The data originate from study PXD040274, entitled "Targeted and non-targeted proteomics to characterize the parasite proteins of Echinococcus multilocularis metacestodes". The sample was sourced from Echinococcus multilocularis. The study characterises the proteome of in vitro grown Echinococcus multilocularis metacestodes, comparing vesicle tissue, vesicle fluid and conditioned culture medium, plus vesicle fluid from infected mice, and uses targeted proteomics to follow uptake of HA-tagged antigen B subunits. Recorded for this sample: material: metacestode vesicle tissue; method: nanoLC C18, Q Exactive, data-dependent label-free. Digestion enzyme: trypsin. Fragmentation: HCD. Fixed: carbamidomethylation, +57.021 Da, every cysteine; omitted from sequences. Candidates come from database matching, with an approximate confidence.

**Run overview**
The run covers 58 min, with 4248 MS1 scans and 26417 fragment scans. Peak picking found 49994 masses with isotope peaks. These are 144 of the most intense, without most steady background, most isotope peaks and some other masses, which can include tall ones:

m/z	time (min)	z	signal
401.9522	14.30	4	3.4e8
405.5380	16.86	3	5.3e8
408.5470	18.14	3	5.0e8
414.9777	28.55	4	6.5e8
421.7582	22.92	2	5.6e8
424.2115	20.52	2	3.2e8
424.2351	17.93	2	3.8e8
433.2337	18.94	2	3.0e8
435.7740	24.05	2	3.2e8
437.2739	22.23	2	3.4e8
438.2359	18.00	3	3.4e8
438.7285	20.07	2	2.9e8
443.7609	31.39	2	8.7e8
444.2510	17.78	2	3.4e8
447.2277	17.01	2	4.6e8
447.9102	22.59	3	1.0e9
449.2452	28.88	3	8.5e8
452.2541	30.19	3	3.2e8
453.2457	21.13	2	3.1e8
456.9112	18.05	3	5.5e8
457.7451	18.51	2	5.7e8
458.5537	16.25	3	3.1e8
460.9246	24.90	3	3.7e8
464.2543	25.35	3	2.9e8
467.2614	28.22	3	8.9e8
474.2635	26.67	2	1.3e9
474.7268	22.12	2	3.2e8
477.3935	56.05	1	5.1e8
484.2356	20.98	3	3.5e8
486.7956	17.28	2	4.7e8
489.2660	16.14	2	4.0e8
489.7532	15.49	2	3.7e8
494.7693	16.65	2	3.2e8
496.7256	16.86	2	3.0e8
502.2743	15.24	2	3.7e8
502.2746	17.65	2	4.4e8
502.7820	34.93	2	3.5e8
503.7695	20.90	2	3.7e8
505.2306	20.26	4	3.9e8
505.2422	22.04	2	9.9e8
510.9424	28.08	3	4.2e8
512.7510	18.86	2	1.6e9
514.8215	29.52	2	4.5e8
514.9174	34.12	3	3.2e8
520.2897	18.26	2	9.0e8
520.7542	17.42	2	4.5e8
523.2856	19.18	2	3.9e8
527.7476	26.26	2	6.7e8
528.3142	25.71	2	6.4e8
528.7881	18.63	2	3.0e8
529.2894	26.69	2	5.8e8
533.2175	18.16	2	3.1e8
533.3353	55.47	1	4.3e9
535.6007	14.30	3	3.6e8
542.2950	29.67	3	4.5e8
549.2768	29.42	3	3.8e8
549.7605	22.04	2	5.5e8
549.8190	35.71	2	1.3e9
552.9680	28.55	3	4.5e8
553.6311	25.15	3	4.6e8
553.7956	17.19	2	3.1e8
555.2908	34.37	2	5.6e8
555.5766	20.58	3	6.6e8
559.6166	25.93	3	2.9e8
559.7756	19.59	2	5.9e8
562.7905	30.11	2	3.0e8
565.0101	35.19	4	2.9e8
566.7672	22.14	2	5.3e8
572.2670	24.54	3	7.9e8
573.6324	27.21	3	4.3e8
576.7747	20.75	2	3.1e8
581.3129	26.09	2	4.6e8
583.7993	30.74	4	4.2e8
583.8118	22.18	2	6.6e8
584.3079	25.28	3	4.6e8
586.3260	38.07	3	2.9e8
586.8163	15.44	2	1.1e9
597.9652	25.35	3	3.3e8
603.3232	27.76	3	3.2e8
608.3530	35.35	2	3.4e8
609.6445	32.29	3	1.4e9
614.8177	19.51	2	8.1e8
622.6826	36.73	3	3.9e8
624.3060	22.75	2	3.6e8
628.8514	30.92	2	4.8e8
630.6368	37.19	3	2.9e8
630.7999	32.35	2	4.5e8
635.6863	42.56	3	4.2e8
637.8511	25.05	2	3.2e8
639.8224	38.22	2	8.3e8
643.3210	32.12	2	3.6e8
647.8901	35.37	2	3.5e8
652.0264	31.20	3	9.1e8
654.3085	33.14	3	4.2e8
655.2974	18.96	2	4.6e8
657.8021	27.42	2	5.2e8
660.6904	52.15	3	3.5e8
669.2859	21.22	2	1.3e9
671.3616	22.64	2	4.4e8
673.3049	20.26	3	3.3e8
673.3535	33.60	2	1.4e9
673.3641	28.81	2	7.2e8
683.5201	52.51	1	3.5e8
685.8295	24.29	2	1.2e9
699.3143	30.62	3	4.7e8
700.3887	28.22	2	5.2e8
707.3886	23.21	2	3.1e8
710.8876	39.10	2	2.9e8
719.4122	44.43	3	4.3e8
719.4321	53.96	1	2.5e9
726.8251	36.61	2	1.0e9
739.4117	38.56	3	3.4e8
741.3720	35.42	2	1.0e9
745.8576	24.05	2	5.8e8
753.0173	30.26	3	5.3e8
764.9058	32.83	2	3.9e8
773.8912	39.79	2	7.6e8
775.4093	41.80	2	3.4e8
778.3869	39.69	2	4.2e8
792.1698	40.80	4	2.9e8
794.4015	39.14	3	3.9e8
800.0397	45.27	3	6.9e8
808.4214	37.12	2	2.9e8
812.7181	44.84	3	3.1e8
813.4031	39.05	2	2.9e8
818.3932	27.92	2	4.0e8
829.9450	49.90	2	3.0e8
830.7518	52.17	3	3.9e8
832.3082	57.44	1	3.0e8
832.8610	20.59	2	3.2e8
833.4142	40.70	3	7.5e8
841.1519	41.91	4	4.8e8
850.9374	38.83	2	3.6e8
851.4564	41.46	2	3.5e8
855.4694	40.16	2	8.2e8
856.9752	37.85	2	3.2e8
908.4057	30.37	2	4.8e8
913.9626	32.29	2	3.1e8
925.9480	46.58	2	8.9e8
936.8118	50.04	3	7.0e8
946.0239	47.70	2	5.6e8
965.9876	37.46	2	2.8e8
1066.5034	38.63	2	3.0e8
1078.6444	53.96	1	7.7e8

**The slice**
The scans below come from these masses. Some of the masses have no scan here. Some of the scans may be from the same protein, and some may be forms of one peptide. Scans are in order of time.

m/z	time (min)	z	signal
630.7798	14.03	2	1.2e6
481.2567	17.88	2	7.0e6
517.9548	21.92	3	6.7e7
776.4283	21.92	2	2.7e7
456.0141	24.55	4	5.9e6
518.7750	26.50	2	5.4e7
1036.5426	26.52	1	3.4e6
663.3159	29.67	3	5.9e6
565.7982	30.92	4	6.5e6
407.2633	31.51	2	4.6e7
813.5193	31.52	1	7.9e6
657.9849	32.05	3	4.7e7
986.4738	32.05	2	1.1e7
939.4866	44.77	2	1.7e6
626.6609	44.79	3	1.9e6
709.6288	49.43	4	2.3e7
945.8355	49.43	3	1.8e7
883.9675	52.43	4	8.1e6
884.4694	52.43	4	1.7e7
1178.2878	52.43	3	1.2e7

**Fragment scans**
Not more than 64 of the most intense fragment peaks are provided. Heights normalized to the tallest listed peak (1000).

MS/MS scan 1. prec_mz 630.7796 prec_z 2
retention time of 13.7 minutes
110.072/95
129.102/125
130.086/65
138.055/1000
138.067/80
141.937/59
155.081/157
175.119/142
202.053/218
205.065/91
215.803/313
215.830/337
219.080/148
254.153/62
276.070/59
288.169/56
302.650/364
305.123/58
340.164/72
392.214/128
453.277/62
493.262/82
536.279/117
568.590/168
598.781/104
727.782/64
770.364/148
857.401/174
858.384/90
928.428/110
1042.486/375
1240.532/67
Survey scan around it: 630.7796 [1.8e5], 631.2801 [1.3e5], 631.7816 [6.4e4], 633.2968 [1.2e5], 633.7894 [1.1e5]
Candidate peptides:
1) AM(+15.99)GGASGGYTTGSK (prob. 0.90)
Ion assignments:
| m/z | ion |
|---|---|
| 1042.486 | y12 |
| 857.401 | y9 |
| 155.081 | b2-CH4SO |
| 219.080 | b2 |
| 770.364 | y8 |
| 392.214 | y4 |
| 129.102 | y1-H2O |
| 928.428 | y10 |
| 598.781 | parent-CH4SO++ |
| 493.262 | y5 |
| 340.164 | b5-CH4SO |
| 130.086 | y1-NH3 |

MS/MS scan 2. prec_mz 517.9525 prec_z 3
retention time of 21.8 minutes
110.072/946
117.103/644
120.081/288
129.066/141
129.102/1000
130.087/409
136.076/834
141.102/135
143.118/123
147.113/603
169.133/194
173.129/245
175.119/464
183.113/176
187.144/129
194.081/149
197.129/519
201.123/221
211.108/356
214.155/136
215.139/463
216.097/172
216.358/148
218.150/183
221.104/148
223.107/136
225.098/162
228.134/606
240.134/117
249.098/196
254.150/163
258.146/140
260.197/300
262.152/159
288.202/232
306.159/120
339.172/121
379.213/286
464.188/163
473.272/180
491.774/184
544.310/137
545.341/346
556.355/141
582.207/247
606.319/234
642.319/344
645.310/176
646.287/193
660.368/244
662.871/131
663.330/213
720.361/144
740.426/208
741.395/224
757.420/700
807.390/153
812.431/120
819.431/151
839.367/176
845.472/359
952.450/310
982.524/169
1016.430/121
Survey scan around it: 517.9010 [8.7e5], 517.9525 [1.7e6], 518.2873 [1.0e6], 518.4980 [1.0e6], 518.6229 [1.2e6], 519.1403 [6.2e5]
Candidate peptides:
1) VQISAAHSQEQIIK (prob. 0.99)
Ion assignments:
| m/z | ion |
|---|---|
| 129.102 | y1-H2O |
| 110.072 | H immonium |
| 228.134 | b2 |
| 147.113 | y1 |
| 130.087 | y1-NH3 |
| 845.472 | y7 |
| 211.108 | b2-NH3 |
| 260.197 | y2 |
| 606.319 | y11++ |
| 740.426 | y6-H2O |
| 491.774 | y8++ |
| 982.524 | y8 |
| 662.871 | y12++ |
| 187.144 | y3++ |

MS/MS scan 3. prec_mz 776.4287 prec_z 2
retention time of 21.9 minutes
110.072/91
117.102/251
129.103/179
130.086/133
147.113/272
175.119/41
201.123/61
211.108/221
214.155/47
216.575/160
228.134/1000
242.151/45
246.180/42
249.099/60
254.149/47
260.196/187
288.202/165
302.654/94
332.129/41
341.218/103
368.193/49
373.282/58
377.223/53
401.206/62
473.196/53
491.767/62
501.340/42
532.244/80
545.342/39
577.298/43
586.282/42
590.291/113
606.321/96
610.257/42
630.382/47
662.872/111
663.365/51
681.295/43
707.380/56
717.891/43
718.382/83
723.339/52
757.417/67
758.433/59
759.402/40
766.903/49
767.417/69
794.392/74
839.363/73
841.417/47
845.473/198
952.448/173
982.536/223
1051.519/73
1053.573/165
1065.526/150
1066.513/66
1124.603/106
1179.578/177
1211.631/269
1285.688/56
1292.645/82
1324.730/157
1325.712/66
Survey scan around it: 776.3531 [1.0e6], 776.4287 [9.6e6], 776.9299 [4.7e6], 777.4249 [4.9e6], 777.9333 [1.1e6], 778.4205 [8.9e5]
The same neutral mass as scan 2, in a different charge state and at about the same time. Shared peaks include that scan's b2, y1, y2, y7, y8, y8++, y11++ and y12++.
Candidate peptides:
1) VQISAAHSQEQIIK (prob. 0.99)
Ion assignments:
| m/z | ion |
|---|---|
| 228.134 | b2 |
| 147.113 | y1 |
| 1211.631 | y11 |
| 982.536 | y8 |
| 211.108 | b2-NH3 |
| 845.473 | y7 |
| 260.196 | y2 |
| 129.103 | y1-H2O |
| 1179.578 | b11 |
| 1053.573 | y9 |
| 1324.730 | y12 |
| 130.086 | y1-NH3 |
| 590.291 | b11++ |
| 662.872 | y12++ |
| 1124.603 | y10 |
| 341.218 | b3 |
| 606.321 | y11++ |
| 110.072 | H immonium |
| 718.382 | y13-NH3++ |
| 1292.645 | b12 |
| 1051.519 | b10 |
| 767.417 | parent-H2O++ |
| 491.767 | y8++ |
| 201.123 | internal-IS |
| 758.433 | y6 |
| 373.282 | y3 |
| 707.380 | b7 |
| 473.196 | internal-SQEQ |
| 630.382 | y5 |
| 214.155 | internal-QI-CO |
| 242.151 | internal-QI |
| 717.891 | y13-H2O++ |
| 501.340 | y4 |

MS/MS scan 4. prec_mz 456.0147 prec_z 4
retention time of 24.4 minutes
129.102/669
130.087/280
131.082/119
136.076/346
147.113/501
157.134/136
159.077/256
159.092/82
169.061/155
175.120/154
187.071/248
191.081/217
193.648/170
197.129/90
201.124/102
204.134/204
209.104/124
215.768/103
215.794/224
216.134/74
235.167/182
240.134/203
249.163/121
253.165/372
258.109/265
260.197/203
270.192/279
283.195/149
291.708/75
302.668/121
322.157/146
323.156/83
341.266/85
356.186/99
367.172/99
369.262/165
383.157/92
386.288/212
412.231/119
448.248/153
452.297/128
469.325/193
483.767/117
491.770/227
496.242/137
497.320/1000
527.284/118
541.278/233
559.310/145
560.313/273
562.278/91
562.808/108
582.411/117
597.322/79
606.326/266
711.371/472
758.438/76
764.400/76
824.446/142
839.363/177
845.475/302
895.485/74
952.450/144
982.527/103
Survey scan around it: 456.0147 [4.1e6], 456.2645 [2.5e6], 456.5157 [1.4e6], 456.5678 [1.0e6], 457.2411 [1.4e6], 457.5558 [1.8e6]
Against scan 3, the neutral mass is about 269.19 Da heavier. The peaks in common include that scan's y1, y2, y6, y7, y8, y8++ and y11++. Moved by the same mass: that scan's b2 to 497.320 (b4 here).
Candidate peptides:
1) IRVQISAAHSQEQIIK (prob. 0.99)
Ion assignments:
| m/z | ion |
|---|---|
| 497.320 | b4 |
| 129.102 | y1-H2O |
| 147.113 | y1 |
| 253.165 | b2-NH3 |
| 845.475 | y7 |
| 130.087 | y1-NH3 |
| 270.192 | b2 |
| 606.326 | y11++ |
| 491.770 | y8++ |
| 260.197 | y2 |
| 469.325 | a4 |
| 369.262 | b3 |
| 249.163 | b4++ |
| 527.284 | y9++ |
| 562.808 | y10++ |
| 982.527 | y8 |
| 367.172 | internal-SAAH |
| 341.266 | a3 |
| 597.322 | y11-H2O++ |
| 758.438 | y6 |
Apparently also in the isolation window: EGVDAAISKYEGK (3+, m/z 456.23): b2 187.071, y2 204.134, y4 496.242, y6 711.371, y7 824.446, y8 895.485

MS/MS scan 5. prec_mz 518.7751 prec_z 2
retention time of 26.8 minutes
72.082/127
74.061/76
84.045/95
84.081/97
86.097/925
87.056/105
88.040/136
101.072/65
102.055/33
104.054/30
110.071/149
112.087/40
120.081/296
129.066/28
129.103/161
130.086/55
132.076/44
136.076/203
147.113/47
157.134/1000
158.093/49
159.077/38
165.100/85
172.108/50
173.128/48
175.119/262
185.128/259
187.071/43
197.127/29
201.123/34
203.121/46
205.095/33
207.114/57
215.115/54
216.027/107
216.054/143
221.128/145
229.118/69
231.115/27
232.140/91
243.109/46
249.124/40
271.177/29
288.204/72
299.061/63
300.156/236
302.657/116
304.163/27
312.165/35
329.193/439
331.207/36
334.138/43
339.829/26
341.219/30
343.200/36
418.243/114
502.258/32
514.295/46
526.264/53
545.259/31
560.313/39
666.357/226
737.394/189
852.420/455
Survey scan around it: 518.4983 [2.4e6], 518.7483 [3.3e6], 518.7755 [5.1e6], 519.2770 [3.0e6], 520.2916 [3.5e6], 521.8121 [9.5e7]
Candidate peptides:
1) AIDAFTSVGR (prob. 0.99)
Ion assignments:
| m/z | ion |
|---|---|
| 157.134 | a2 |
| 86.097 | L/I immonium |
| 852.420 | y8 |
| 120.081 | F immonium |
| 175.119 | y1 |
| 185.128 | b2 |
| 300.156 | b3 |
| 666.357 | y6 |
| 737.394 | y7 |
| 221.128 | internal-FT-CO |
| 88.040 | D immonium |
| 72.082 | V immonium |
| 418.243 | y4 |
| 232.140 | y2 |
| 74.061 | T immonium |
| 229.118 | internal-ID |
| 215.115 | y2-NH3 |
| 158.093 | y1-NH3 |
| 334.138 | internal-DAF |
| 187.071 | internal-DA |
| 249.124 | internal-FT |
| 112.087 | R-NH3 immonium |
| 159.077 | internal-DA-CO |
| 331.207 | y3 |
| 201.123 | internal-ID-CO |
| 502.258 | y5-NH3 |

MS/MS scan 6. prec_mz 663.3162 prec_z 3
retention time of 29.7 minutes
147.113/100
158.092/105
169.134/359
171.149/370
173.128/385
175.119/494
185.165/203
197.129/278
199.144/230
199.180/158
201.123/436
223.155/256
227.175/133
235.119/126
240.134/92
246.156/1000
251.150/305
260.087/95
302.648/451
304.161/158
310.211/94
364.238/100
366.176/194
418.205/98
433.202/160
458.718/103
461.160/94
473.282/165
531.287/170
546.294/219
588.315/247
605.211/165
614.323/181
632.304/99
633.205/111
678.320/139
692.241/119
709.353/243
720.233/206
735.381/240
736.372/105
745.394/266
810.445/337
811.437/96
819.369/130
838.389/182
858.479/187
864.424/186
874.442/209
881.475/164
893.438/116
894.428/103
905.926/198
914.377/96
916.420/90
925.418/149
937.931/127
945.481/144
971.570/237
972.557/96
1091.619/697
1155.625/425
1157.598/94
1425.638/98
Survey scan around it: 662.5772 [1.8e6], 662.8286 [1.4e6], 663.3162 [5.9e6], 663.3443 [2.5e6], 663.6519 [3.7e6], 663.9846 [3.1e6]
Candidate peptides:
1) LSGDYCHPIAPVM(+15.99)LGDAR (prob. 0.99)
Ion assignments:
| m/z | ion |
|---|---|
| 246.156 | y2 |
| 1091.619 | y11-CH4SO |
| 175.119 | y1 |
| 201.123 | b2 |
| 1155.625 | y11 |
| 173.128 | a2 |
| 810.445 | y8-CH4SO |
| 874.442 | y8 |
| 905.926 | y17-CH4SO++ |
| 614.323 | y6-CH4SO |
| 531.287 | y5 |
| 945.481 | y9 |
| 678.320 | y6 |
| 937.931 | y17++ |
| 158.092 | y1-NH3 |
| 418.205 | y4 |
| 260.087 | internal-SGD |
| 461.160 | internal-YCH |
| 240.134 | b3-H2O |

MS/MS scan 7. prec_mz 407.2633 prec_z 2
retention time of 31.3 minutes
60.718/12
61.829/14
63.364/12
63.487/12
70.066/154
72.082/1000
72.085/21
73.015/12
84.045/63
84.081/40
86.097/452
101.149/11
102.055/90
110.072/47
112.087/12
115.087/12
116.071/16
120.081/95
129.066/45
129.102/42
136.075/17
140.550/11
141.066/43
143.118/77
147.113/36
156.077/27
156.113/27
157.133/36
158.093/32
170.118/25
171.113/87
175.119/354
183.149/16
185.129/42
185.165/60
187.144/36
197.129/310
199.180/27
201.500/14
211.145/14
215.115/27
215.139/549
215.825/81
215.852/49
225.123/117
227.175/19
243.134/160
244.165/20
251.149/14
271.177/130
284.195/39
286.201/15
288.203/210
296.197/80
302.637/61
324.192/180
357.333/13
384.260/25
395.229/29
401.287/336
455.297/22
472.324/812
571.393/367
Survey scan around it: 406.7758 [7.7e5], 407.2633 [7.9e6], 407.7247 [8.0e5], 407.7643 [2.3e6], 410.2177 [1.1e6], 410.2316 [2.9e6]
Candidate peptides:
1) ELVALLR (prob. 0.99)
Ion assignments:
| m/z | ion |
|---|---|
| 72.082 | V immonium |
| 472.324 | y4 |
| 215.139 | a2 |
| 86.097 | L/I immonium |
| 571.393 | y5 |
| 175.119 | y1 |
| 401.287 | y3 |
| 288.203 | y2 |
| 324.192 | b3-H2O |
| 243.134 | b2 |
| 271.177 | y2-NH3 |
| 225.123 | b2-H2O |
| 102.055 | a1 |
| 171.113 | internal-VA |
| 143.118 | internal-VA-CO |
| 84.045 | E-H2O immonium |
| 185.129 | internal-AL |
| 284.195 | internal-LVA |
| 157.133 | internal-AL-CO |
| 158.093 | y1-NH3 |
| 395.229 | b4-H2O |
| 199.180 | internal-LL-CO |
| 384.260 | y3-NH3 |
| 455.297 | y4-NH3 |
| 227.175 | internal-LL |
| 286.201 | y5++ |
| 112.087 | R-NH3 immonium |

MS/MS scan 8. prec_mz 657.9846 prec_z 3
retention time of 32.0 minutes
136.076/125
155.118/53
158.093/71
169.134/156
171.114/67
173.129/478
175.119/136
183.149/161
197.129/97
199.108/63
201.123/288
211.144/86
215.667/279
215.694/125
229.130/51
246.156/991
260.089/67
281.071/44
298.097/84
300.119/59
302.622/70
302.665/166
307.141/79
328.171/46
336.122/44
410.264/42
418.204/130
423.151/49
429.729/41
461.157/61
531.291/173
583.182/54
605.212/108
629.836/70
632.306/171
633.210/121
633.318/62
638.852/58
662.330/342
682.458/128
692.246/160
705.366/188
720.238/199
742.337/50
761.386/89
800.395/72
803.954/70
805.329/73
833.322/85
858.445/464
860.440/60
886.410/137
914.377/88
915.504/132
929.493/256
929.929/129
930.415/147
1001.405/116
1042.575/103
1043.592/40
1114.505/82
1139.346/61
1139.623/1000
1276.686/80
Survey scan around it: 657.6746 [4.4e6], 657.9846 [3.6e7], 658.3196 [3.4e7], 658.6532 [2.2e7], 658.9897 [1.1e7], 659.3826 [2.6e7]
Relative to scan 6, the neutral mass is about 15.99 Da lighter. Recurring here: that scan's b2, y1, y2, y4 and y5. Shifted by that mass, divided by the ion's charge: that scan's y6 to 662.330, y8 to 858.445, y9 to 929.493, y11 to 1139.623, y17++ to 929.929.
Candidate peptides:
1) LSGDYCHPIAPVMLGDAR (prob. 0.99)
Ion assignments:
| m/z | ion |
|---|---|
| 1139.623 | y11 |
| 246.156 | y2 |
| 173.129 | a2 |
| 858.445 | y8 |
| 662.330 | y6 |
| 201.123 | b2 |
| 929.493 | y9 |
| 531.291 | y5 |
| 183.149 | internal-PI-CO |
| 169.134 | internal-PV-CO |
| 886.410 | y16++ |
| 175.119 | y1 |
| 418.204 | y4 |
| 929.929 | y17++ |
| 136.076 | Y immonium |
| 1042.575 | y10 |
| 197.129 | internal-PV |
| 761.386 | y7 |
| 211.144 | internal-PI |
| 833.322 | b7 |
| 298.097 | internal-CH |
| 1114.505 | b10 |
| 1276.686 | y12 |
| 805.329 | a7 |
| 800.395 | y14++ |
| 158.093 | y1-NH3 |
| 629.836 | y12-H2O++ |
| 171.114 | internal-LG |
| 260.089 | internal-SGD |
| 461.157 | internal-YCH |
| 638.852 | y12++ |
| 229.130 | y2-NH3 |
| 423.151 | internal-SGDY |
| 328.171 | internal-PVM |
| 336.122 | internal-GDY |
| 429.729 | y8++ |

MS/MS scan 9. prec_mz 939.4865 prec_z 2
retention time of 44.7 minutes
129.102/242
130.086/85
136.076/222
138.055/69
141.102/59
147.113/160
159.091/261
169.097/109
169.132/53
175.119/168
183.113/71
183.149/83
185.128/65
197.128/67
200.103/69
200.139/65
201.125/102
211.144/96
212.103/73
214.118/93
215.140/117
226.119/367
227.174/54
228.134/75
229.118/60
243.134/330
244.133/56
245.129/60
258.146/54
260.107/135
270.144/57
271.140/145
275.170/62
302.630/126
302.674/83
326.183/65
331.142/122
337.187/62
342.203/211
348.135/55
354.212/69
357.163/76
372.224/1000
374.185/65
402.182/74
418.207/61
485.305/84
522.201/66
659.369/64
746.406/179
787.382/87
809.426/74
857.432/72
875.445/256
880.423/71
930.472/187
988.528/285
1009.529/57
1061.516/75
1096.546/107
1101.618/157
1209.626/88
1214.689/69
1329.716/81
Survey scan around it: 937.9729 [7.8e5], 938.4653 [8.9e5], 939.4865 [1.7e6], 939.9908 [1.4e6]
Candidate peptides:
1) AAMGAFDLLIESSSLPQK (prob. 0.99)
Ion assignments:
| m/z | ion |
|---|---|
| 372.224 | y3 |
| 988.528 | y9 |
| 875.445 | y8 |
| 129.102 | y1-H2O |
| 342.203 | internal-DLL |
| 930.472 | parent-H2O++ |
| 746.406 | y7 |
| 147.113 | y1 |
| 1101.618 | y10 |
| 260.107 | internal-AMG |
| 331.142 | b4 |
| 130.086 | y1-NH3 |
| 485.305 | y4 |
| 1329.716 | y12 |
| 402.182 | b5 |
| 857.432 | y8-H2O |
| 1214.689 | y11 |
| 354.212 | y3-H2O |
| 374.185 | a5 |
| 659.369 | y6 |
| 275.170 | y2 |
| 258.146 | y2-NH3 |

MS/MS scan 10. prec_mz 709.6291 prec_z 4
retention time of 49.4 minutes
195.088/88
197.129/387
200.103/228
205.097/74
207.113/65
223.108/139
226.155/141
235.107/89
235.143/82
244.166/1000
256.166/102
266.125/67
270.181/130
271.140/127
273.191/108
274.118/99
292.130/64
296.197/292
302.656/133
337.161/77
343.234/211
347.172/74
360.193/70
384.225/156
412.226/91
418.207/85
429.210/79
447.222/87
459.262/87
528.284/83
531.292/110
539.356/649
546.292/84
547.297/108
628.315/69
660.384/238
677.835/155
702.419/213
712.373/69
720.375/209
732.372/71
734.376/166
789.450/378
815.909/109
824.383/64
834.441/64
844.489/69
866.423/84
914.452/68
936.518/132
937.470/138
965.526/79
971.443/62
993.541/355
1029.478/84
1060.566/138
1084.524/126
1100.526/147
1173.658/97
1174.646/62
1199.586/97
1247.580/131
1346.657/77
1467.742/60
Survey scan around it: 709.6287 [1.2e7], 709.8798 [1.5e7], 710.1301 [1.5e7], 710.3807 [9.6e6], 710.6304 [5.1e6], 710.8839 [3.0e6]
Candidate peptides:
1) LAAQFADAMLQHGIYVIGFSYPVVPK (prob. 0.99)
Ion assignments:
| m/z | ion |
|---|---|
| 244.166 | y2 |
| 539.356 | y5 |
| 197.129 | internal-PV |
| 789.450 | y7 |
| 993.541 | y9 |
| 296.197 | internal-PVV |
| 200.103 | internal-AQ |
| 702.419 | y6 |
| 343.234 | y3 |
| 734.376 | b14++ |
| 384.225 | b4 |
| 677.835 | b13++ |
| 226.155 | y2-H2O |
| 936.518 | y8 |
| 270.181 | y5++ |
| 271.140 | internal-AAQ |
| 531.292 | b5 |
| 815.909 | b15++ |
| 256.166 | b3 |
| 274.118 | internal-GFS-H2O |
| 235.107 | internal-FS |
| 195.088 | internal-HG |
| 459.262 | internal-YPVV |
| 447.222 | internal-SYPV |
| 418.207 | internal-AAQF |
| 347.172 | internal-AQF |
| 205.097 | internal-GF |
| 360.193 | internal-YPV |
| 266.125 | internal-QH |
| 207.113 | internal-FS-CO |
| 292.130 | internal-GFS |
| 1467.742 | b14 |

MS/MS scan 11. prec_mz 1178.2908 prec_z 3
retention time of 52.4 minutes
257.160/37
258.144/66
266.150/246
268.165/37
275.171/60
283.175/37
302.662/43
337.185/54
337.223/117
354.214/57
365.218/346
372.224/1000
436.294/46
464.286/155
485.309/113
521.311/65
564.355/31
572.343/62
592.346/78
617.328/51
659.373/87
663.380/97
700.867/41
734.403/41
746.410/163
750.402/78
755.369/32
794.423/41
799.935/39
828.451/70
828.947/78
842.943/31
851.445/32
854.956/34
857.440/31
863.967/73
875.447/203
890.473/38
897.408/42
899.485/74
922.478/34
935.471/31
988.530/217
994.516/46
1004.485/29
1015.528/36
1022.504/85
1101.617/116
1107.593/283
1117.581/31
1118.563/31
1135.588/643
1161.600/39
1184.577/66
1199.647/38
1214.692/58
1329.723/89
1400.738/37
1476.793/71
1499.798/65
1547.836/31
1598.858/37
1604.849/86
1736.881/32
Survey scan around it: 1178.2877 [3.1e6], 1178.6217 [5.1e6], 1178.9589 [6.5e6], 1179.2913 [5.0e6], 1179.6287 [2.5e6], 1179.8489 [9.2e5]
Against scan 9, this peptide measures about 1654.89 Da heavier. Shared peaks include scan 9's y4, y6, y7, y8, y9, y10, y11 and y12.
Candidate peptides:
1) GRPYLFSNSLPPAVVGAAMGAFDLLIESSSLPQK (prob. 0.99)
Ion assignments:
| m/z | ion |
|---|---|
| 372.224 | y3 |
| 1135.588 | b10 |
| 365.218 | internal-PPAV |
| 1107.593 | a10 |
| 266.150 | internal-PPA |
| 988.530 | y9 |
| 875.447 | y8 |
| 746.410 | y7 |
| 464.286 | internal-PPAVV |
| 1101.617 | y10 |
| 485.309 | y4 |
| 1329.723 | y12 |
| 659.373 | y6 |
| 1604.849 | y15 |
| 1022.504 | b9 |
| 828.947 | b16++ 13C |
| 750.402 | b14++ |
| 899.485 | b18++ |
| 863.967 | b17++ |
| 1476.793 | y13 |
| 828.451 | b16++ |
| 258.144 | y2-NH3 |
| 521.311 | internal-PPAVVG |
| 1499.798 | b14 |
| 572.343 | y5 |
| 275.171 | y2 |
| 1214.692 | y11 |
| 354.214 | y3-H2O |
| 994.516 | a9 |
| 700.867 | b13++ |
| 794.423 | y15-NH3++ |
| 734.403 | b6 |
| 799.935 | b15++ |
| 890.473 | b18-H2O++ |
| 1199.647 | y24++ |
| 1400.738 | b13 |
| 1598.858 | b15 |
| 257.160 | y2-H2O |
| 268.165 | internal-PAV |
| 854.956 | b17-H2O++ |
| 1118.563 | b10-NH3 |
| 857.440 | y8-H2O |
| 1547.836 | y14 |
| 935.471 | b8 |
| 1117.581 | b10-H2O |
| 1004.485 | b9-H2O |

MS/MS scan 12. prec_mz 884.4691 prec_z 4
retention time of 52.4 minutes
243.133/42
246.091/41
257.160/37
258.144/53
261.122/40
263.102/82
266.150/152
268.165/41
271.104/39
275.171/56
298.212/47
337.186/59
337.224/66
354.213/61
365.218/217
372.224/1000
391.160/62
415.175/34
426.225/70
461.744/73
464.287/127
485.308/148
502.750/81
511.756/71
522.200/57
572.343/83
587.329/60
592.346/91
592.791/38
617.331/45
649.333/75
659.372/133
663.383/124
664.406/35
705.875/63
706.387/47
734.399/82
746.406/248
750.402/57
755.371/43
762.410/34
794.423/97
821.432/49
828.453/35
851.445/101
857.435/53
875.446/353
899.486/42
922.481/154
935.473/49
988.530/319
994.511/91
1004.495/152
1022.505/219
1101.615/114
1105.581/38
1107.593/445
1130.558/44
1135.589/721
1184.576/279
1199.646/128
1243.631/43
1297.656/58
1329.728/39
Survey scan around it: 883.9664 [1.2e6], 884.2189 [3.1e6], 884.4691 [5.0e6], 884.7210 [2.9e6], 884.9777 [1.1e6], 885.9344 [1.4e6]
Candidate peptides:
1) GRPYLFSNSLPPAVVGAAMGAFDLLIESSSLPQK picked at isotope +2 (prob. 0.99)
Ion assignments:
| m/z | ion |
|---|---|
| 372.224 | y3 |
| 1135.589 | b10 |
| 1107.593 | a10 |
| 875.446 | y8 |
| 988.530 | y9 |
| 746.406 | y7 |
| 1022.505 | b9 |
| 365.218 | internal-PPAV |
| 266.150 | internal-PPA |
| 1004.495 | b9-H2O |
| 485.308 | y4 |
| 659.372 | y6 |
| 1199.646 | y24++ |
| 464.287 | internal-PPAVV |
| 1101.615 | y10 |
| 794.423 | y15-NH3++ |
| 994.511 | a9 |
| 572.343 | y5 |
| 734.399 | b6 |
| 263.102 | internal-FD |
| 502.750 | b9-H2O++ |
| 511.756 | b9++ |
| 391.160 | internal-GAFD |
| 354.213 | y3-H2O |
| 587.329 | b5 |
| 750.402 | b14++ |
| 275.171 | y2 |
| 857.435 | y8-H2O |
| 258.144 | y2-NH3 |
| 821.432 | b7 |
| 935.473 | b8 |
| 899.486 | b18++ |
| 243.133 | internal-IE |
| 268.165 | internal-PAV |
| 261.122 | internal-PY |
| 1329.728 | y12 |
| 257.160 | y2-H2O |
| 828.453 | b16++ |

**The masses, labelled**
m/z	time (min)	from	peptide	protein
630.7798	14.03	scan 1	AM(+15.99)GGASGGYTTGSK	2 amino 3 ketobutyrate coenzyme A ligase (A0A087VY86)
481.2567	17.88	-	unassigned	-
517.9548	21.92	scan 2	VQISAAHSQEQIIK	2 amino 3 ketobutyrate coenzyme A ligase (A0A087VY86)
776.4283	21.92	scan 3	VQISAAHSQEQIIK	2 amino 3 ketobutyrate coenzyme A ligase (A0A087VY86)
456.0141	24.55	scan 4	IRVQISAAHSQEQIIK	2 amino 3 ketobutyrate coenzyme A ligase (A0A087VY86)
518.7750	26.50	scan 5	AIDAFTSVGR	2 amino 3 ketobutyrate coenzyme A ligase (A0A087VY86)
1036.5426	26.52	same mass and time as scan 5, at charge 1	AIDAFTSVGR	2 amino 3 ketobutyrate coenzyme A ligase (A0A087VY86)
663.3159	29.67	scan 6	LSGDYCHPIAPVM(+15.99)LGDAR	2 amino 3 ketobutyrate coenzyme A ligase (A0A087VY86)
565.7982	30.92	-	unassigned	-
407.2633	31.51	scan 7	ELVALLR	2 amino 3 ketobutyrate coenzyme A ligase (A0A087VY86)
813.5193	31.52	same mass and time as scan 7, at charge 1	ELVALLR	2 amino 3 ketobutyrate coenzyme A ligase (A0A087VY86)
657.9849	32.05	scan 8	LSGDYCHPIAPVMLGDAR	2 amino 3 ketobutyrate coenzyme A ligase (A0A087VY86)
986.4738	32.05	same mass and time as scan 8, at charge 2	LSGDYCHPIAPVMLGDAR	2 amino 3 ketobutyrate coenzyme A ligase (A0A087VY86)
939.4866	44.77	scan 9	AAMGAFDLLIESSSLPQK	2 amino 3 ketobutyrate coenzyme A ligase (A0A087VY86)
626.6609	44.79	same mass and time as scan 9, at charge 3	AAMGAFDLLIESSSLPQK	2 amino 3 ketobutyrate coenzyme A ligase (A0A087VY86)
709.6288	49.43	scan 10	LAAQFADAMLQHGIYVIGFSYPVVPK	2 amino 3 ketobutyrate coenzyme A ligase (A0A087VY86)
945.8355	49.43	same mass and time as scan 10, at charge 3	LAAQFADAMLQHGIYVIGFSYPVVPK	2 amino 3 ketobutyrate coenzyme A ligase (A0A087VY86)
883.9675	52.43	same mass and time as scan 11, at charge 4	GRPYLFSNSLPPAVVGAAMGAFDLLIESSSLPQK	2 amino 3 ketobutyrate coenzyme A ligase (A0A087VY86)
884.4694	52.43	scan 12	GRPYLFSNSLPPAVVGAAMGAFDLLIESSSLPQK picked at isotope +2	2 amino 3 ketobutyrate coenzyme A ligase (A0A087VY86)
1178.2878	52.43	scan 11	GRPYLFSNSLPPAVVGAAMGAFDLLIESSSLPQK	2 amino 3 ketobutyrate coenzyme A ligase (A0A087VY86)

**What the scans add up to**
- Scans 1, 2, 3, 4, 5, 6, 7, 8, 9, 10, 11 and 12: 9 peptides of 2 amino 3 ketobutyrate coenzyme A ligase (EmuJ_000107200, A0A087VY86). These scans cover residues 267-287, 290-323, 342-385 and 390-415 of its 421 residues.